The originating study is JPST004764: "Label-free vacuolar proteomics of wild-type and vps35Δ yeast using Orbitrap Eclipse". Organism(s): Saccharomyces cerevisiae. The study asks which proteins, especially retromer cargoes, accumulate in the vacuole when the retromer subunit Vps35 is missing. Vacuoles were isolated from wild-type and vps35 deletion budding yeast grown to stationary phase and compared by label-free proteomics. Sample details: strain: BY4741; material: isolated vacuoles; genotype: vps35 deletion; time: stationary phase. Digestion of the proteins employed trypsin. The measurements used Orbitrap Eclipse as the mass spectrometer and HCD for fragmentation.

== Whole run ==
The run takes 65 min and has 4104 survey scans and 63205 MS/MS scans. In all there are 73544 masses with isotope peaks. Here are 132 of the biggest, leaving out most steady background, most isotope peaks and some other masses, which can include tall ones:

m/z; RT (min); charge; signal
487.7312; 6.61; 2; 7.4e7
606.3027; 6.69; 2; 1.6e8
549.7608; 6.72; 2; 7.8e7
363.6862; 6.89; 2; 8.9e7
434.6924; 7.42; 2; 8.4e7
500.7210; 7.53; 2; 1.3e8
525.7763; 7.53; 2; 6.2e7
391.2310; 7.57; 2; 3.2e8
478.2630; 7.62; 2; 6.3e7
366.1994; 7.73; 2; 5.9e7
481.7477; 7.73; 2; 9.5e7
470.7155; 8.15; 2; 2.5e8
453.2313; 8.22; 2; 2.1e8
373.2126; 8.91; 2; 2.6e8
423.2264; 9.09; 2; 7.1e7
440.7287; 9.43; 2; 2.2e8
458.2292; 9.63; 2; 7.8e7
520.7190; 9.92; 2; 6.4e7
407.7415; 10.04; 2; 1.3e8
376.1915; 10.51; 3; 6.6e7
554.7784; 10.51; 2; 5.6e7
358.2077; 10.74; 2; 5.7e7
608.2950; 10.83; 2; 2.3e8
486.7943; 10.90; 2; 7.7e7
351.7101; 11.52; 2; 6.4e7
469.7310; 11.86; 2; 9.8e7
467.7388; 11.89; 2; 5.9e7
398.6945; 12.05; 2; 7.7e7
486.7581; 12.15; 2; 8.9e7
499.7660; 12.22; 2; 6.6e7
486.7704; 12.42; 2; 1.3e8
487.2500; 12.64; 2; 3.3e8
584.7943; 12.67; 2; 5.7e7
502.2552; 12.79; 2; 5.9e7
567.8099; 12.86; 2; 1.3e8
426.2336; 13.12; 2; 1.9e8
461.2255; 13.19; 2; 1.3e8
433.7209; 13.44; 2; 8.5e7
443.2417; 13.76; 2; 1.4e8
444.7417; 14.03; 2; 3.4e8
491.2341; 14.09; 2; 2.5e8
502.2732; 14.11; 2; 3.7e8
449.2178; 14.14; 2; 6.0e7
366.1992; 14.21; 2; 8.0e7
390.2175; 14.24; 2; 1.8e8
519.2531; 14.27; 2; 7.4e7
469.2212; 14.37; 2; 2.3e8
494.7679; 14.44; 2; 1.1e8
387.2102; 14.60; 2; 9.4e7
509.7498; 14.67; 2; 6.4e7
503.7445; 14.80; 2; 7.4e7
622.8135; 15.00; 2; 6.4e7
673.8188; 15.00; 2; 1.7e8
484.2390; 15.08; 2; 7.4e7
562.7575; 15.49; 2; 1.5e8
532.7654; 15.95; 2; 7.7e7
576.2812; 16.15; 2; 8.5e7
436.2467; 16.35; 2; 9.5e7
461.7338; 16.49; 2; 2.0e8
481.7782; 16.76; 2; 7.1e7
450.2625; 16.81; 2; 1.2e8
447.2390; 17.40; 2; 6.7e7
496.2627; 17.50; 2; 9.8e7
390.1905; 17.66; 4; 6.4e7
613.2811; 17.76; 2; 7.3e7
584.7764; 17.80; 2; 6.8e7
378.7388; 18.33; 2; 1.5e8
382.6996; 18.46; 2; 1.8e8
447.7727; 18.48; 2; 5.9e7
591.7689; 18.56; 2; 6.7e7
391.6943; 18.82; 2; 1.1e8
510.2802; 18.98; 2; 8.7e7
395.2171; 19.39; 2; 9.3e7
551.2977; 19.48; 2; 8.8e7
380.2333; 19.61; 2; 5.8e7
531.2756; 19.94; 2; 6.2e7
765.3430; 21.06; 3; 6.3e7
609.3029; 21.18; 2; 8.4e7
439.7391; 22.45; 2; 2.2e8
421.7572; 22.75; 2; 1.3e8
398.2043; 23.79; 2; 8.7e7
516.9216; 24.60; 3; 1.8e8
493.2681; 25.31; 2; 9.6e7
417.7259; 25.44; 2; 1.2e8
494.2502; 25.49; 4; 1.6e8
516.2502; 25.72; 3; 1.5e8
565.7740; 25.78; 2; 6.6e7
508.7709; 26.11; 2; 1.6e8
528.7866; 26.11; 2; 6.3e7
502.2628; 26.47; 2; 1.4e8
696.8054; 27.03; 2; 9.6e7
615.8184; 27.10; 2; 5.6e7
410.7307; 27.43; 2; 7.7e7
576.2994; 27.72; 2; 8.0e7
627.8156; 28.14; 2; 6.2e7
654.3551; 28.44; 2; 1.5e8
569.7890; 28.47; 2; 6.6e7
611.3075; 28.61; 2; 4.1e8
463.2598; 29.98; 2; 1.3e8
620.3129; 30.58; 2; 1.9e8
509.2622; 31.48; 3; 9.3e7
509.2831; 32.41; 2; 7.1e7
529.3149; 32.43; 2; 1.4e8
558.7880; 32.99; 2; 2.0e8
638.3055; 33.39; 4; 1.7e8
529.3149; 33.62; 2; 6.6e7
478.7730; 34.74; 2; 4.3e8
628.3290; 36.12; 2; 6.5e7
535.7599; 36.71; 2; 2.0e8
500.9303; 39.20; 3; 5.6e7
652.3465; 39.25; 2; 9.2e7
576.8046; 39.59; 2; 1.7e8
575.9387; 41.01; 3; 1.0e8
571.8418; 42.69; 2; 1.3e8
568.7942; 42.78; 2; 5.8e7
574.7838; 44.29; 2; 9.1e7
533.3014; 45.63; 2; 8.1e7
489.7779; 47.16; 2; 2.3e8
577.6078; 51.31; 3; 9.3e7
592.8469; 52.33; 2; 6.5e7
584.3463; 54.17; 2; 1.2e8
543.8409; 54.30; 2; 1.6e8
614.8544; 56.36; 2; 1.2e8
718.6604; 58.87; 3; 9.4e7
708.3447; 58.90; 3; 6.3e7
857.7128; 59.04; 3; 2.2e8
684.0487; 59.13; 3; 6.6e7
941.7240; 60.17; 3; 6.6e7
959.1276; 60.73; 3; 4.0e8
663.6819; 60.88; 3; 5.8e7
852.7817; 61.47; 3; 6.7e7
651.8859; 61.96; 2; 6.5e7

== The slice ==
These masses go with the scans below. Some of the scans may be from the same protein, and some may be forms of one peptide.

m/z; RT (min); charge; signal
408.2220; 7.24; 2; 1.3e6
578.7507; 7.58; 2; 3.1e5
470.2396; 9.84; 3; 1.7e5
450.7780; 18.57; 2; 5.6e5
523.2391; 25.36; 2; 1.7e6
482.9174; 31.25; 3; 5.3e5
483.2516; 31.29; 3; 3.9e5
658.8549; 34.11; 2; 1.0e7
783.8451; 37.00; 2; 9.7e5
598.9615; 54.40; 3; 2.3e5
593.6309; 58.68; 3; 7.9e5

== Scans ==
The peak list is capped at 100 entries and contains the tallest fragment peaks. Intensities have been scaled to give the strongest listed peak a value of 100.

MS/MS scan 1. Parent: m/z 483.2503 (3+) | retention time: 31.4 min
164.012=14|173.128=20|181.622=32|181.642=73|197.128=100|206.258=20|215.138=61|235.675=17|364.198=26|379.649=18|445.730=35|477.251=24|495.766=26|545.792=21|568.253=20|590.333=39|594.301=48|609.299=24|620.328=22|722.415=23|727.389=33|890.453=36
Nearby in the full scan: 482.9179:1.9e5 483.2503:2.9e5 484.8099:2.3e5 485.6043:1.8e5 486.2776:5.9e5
Interpretation: EINTVYHLAQMK with an M+1 precursor 0.90
Source protein: Nuclear membrane organization protein APQ12 (APQ12, P40532)
Fragment annotation:
215.138  a2
364.198  y6++
445.730  y7++
477.251  y4
545.792  y9++
590.333  y5
594.301  y10-NH3++
727.389  y6
890.453  y7

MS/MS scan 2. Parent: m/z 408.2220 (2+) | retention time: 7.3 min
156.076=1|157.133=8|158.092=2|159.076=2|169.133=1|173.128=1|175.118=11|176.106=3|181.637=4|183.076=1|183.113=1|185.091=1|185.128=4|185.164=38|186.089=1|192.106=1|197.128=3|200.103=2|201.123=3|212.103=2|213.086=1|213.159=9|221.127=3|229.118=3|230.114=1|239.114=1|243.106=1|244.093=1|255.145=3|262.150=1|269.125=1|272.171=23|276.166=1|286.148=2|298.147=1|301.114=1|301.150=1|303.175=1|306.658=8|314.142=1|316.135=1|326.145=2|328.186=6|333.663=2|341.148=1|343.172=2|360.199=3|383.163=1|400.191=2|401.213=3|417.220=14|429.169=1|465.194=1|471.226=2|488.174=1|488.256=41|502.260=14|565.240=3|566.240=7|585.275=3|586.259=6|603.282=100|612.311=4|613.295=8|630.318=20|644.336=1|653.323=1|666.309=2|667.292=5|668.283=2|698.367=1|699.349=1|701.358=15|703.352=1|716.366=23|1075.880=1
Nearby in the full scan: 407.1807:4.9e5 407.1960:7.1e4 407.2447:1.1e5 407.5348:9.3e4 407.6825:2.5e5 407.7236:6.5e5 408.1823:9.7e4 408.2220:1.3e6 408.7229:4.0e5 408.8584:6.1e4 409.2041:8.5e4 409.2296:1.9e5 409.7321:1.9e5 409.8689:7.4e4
Interpretation: VLDAGGQR 0.99
Source protein: Guanine nucleotide-binding protein alpha-1 subunit (GPA1, P08539)
Fragment annotation:
158.092  y1-NH3
175.118  y1
185.164  a2
201.123  int LD-CO
213.159  b2
229.118  int LD
243.106  int GGQ
244.093  int DAG
286.148  y2-NH3
301.114  int DAGG
303.175  y2
314.142  int AGGQ
328.186  b3
343.172  y3-NH3
360.199  y3
400.191  y4-NH3
417.220  y4
471.226  y5-NH3
488.256  y5
585.275  y6-H2O
586.259  y6-NH3
603.282  y6
716.366  y7
Probable co-eluting peptide: LAQTEPR [z=2] - b2 185.128, y2 272.171, y3 401.213, y4 502.260, y5 630.318, y6 701.358

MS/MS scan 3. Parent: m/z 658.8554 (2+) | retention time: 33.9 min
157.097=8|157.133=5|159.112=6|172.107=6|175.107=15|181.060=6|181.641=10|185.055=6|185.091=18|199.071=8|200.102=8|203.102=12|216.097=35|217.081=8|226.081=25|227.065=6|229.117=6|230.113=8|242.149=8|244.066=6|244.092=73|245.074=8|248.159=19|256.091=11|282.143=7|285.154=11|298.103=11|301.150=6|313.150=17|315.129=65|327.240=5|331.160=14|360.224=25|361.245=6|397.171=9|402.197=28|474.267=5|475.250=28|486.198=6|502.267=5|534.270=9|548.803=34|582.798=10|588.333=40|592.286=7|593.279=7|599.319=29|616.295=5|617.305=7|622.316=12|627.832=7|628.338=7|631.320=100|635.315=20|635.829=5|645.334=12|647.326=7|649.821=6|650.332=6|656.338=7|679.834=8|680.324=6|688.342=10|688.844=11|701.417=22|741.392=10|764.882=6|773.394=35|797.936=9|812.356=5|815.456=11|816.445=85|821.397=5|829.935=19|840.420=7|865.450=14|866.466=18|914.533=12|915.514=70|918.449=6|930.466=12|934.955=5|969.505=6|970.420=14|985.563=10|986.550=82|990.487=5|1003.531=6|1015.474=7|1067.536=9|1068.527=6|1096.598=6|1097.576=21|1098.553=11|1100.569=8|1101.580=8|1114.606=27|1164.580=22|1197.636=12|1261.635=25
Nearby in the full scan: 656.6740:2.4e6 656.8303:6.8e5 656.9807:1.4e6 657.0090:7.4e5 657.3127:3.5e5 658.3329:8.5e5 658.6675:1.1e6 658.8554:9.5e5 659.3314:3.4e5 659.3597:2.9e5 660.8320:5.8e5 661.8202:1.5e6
Interpretation: no reliable match
Part of the spectrum fits: NEALGLNPPHGLDM(+15.99)HITK [z=3] - b2 244.092, y2 248.159, b3 315.129, y3 361.245, y8 930.466, y9 1067.536, y10 1164.580, y11 1261.635

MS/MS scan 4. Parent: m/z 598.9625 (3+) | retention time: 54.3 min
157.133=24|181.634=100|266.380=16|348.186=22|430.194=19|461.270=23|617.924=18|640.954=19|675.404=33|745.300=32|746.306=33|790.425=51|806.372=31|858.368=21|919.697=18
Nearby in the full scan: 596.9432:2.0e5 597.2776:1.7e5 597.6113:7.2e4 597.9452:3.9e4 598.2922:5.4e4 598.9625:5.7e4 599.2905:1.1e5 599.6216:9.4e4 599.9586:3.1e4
Interpretation: M(+15.99)HESIMLFDTLLNSK 0.70; else MHESIM(+15.99)LFDTLLNSK 0.15
Source protein: Guanine nucleotide-binding protein alpha-1 subunit (GPA1, P08539)
Fragment annotation (best match):
348.186  y3
461.270  y4
675.404  y6
745.300  b6
790.425  y7
858.368  b7

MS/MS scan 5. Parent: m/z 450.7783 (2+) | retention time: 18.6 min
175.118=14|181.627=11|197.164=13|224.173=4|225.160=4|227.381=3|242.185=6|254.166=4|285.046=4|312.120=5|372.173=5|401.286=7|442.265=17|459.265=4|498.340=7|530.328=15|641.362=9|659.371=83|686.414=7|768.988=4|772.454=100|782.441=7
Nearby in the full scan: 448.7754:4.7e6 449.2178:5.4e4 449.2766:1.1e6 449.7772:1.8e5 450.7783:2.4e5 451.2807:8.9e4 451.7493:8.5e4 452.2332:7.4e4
Interpretation: KLESKAPK 0.75
Source protein: non-specific serine/threonine protein kinase (KIC1, A6ZT10), if the peptide is right
Fragment annotation:
224.173  b2-H2O
225.160  b2-NH3
242.185  b2
442.265  prec-NH3++
530.328  y5
641.362  y6-H2O
659.371  y6
772.454  y7

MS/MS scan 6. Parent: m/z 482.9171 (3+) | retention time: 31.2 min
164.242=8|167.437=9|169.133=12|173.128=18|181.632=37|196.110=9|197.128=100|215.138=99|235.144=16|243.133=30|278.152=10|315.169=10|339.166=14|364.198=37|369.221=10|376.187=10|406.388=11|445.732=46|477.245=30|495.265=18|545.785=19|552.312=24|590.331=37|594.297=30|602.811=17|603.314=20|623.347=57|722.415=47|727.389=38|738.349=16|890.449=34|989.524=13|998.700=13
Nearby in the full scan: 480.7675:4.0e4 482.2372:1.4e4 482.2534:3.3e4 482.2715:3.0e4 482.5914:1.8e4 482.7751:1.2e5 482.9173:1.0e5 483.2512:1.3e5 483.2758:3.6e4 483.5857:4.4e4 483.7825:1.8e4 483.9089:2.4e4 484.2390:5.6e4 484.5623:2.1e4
Interpretation: EINTVYHLAQMK 0.99
Source protein: Nuclear membrane organization protein APQ12 (APQ12, P40532)
Fragment annotation:
215.138  a2
243.133  b2
278.152  y2
339.166  b3-H2O
364.198  y6++
445.732  y7++
477.245  y4
495.265  y8++
545.785  y9++
590.331  y5
594.297  y10-NH3++
602.811  y10++
603.314  y10++ isotope
727.389  y6
890.449  y7
989.524  y8

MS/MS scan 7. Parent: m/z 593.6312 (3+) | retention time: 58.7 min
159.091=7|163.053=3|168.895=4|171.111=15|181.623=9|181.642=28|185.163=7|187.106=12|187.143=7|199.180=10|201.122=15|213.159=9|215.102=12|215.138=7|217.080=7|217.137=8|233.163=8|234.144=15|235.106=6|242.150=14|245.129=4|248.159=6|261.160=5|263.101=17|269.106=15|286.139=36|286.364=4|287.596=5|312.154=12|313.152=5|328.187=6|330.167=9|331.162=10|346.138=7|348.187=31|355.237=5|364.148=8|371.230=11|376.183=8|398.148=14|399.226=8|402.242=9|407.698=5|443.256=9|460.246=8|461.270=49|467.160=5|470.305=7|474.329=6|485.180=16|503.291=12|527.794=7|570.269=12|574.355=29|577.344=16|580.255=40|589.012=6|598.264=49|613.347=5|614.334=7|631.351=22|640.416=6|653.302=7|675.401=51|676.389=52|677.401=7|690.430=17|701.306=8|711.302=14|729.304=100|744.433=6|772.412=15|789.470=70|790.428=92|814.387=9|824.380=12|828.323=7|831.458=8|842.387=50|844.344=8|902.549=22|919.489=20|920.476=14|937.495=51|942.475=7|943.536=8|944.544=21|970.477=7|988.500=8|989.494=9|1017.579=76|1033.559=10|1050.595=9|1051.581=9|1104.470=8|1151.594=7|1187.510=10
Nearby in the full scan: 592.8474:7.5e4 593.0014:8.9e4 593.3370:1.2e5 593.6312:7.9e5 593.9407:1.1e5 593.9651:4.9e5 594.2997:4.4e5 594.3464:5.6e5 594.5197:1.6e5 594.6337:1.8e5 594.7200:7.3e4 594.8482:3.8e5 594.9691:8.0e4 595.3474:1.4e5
Interpretation: MHESIMLFDTLLNSK 0.99
Source protein: Guanine nucleotide-binding protein alpha-1 subunit (GPA1, P08539)
Fragment annotation:
187.143  int TL-CO
201.122  int SI
215.138  int TL
217.080  int ES
217.137  int IM-CO
233.163  int LF-CO
234.144  y2
235.106  int FD-CO
245.129  int IM
261.160  int LF
263.101  int FD
269.106  b2
312.154  int ESI-H2O
330.167  int ESI
331.162  y3-NH3
346.138  int FDT-H2O
348.187  y3
364.148  int FDT
376.183  int LFD
398.148  b3
443.256  y4-H2O
460.246  y8-H2O++
461.270  y4
485.180  b4
570.269  a5
574.355  y5
580.255  b5-H2O
598.264  b5
675.401  y6
701.306  a6
729.304  b6
772.412  y7-H2O
790.428  y7
814.387  a7
824.380  b7-H2O
842.387  b7
919.489  y8-H2O
920.476  y8-NH3
937.495  y8
1033.559  y9-NH3
1187.510  b10-H2O

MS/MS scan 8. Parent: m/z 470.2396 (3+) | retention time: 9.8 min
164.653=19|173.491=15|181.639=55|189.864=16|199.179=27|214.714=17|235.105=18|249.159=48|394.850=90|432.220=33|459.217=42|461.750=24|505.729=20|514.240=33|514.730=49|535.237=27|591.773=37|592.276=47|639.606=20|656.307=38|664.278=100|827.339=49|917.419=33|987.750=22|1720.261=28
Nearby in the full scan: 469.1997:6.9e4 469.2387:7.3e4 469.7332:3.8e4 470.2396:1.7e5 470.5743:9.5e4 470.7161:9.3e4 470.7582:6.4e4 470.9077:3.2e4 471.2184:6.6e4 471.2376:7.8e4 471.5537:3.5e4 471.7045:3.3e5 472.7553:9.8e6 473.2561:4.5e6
Interpretation: LLHQGGFSHQER 0.90
Source protein: Guanine nucleotide-binding protein alpha-1 subunit (GPA1, P08539)
Fragment annotation:
199.179  a2
394.850  y10+++
432.220  y3
459.217  y8++
514.240  y9-H2O++
514.730  y9-NH3++
591.773  y10++
592.276  y10++ isotope
656.307  y5
917.419  y8

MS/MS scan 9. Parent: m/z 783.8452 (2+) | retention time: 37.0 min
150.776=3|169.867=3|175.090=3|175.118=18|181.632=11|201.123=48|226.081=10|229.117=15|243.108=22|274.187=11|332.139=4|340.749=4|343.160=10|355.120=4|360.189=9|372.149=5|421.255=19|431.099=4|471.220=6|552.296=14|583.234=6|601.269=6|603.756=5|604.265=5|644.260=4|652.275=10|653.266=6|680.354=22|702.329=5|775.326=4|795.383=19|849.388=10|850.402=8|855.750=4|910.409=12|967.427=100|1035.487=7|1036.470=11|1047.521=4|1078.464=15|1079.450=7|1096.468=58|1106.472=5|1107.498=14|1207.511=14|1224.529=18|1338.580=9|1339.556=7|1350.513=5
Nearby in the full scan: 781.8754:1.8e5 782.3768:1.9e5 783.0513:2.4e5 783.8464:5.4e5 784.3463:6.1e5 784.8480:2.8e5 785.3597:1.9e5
Interpretation: DLNQEGDDQMFVR 0.99
Source protein: Guanine nucleotide-binding protein alpha-1 subunit (GPA1, P08539)
Fragment annotation:
175.118  y1
201.123  a2
229.117  b2
243.108  int NQ
274.187  y2
343.160  b3
372.149  int NQE
421.255  y3
471.220  b4
552.296  y4
583.234  b5-NH3
603.756  y10-H2O++
680.354  y5
775.326  prec-NH3++
795.383  y6
910.409  y7
967.427  y8
1078.464  y9-H2O
1079.450  y9-NH3
1096.468  y9
1207.511  y10-NH3
1224.529  y10
1338.580  y11

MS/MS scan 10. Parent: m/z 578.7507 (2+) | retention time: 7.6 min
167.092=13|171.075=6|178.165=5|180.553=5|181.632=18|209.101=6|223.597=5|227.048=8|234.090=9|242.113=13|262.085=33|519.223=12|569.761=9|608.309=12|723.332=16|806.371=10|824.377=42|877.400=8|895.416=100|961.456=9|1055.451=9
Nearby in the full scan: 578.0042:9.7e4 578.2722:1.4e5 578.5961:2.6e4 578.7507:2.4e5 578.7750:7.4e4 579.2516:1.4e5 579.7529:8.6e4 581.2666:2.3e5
Interpretation: TC(+57.02)ATDTQTMK 0.99
Source protein: Guanine nucleotide-binding protein alpha-1 subunit (GPA1, P08539)
Fragment annotation:
234.090  a2
262.085  b2
519.223  y9-H2O++
608.309  y5
723.332  y6
806.371  y7-H2O
824.377  y7
877.400  y8-H2O
895.416  y8
1055.451  y9

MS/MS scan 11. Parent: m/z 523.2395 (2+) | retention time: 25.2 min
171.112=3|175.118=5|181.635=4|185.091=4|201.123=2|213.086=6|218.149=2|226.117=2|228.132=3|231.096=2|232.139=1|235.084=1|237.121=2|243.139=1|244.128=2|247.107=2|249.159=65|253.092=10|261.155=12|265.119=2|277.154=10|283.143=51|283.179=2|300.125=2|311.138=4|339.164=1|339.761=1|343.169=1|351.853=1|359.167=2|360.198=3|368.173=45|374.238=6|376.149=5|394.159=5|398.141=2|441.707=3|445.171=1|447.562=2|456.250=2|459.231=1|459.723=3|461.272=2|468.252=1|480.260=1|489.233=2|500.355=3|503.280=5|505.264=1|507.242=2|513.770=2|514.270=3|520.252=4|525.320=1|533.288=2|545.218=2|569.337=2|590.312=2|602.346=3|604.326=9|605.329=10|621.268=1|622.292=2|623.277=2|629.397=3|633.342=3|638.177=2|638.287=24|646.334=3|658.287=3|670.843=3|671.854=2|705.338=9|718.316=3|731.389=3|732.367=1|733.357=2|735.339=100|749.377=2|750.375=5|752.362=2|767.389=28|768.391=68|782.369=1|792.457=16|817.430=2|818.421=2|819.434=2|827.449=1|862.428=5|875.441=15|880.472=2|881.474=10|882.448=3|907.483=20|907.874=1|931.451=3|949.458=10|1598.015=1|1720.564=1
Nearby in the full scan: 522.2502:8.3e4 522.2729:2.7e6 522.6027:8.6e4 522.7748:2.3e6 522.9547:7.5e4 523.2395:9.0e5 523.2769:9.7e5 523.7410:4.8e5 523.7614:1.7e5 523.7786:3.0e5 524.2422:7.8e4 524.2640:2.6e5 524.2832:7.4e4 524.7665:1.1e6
Interpretation: YFPDYQGR 0.99
Source protein: Guanine nucleotide-binding protein alpha-1 subunit (GPA1, P08539)
Fragment annotation:
175.118  y1
232.139  y2
283.143  a2
311.138  b2
343.169  y3-NH3
359.167  y6-H2O++
360.198  y3
368.173  y6++
376.149  int PDY
441.707  y7++
638.287  y5
718.316  y6-NH3
735.339  y6
Probable co-eluting peptide: YIYTELNK [z=2] - y2 261.155, b2 277.154, y3 374.238, y4 503.280, y5 604.326, y6 767.389, y7 880.472

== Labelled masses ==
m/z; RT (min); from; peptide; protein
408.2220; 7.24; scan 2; VLDAGGQR; GPA1
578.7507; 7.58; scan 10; TC(+57.02)ATDTQTMK; GPA1
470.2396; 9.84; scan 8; LLHQGGFSHQER; GPA1
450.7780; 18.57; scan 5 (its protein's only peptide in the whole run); KLESKAPK (uncertain); KIC1, if the peptide is right (rests on one peptide)
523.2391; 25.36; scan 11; YFPDYQGR; GPA1
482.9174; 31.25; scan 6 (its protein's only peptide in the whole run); EINTVYHLAQMK; APQ12 (rests on one peptide)
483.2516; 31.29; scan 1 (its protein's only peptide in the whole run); EINTVYHLAQMK with an M+1 precursor; APQ12 (rests on one peptide)
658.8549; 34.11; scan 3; no label; -
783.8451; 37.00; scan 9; DLNQEGDDQMFVR; GPA1
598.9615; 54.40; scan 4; M(+15.99)HESIMLFDTLLNSK (site uncertain); GPA1
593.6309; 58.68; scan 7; MHESIMLFDTLLNSK; GPA1

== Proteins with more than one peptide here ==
- Scans 2, 4, 7, 8, 9, 10 and 11: 6 peptides of Guanine nucleotide-binding protein alpha-1 subunit (GPA1, P08539). These scans cover residues 63-74, 210-222, 317-324, 362-376, 405-412 and 442-451 of its 472 residues.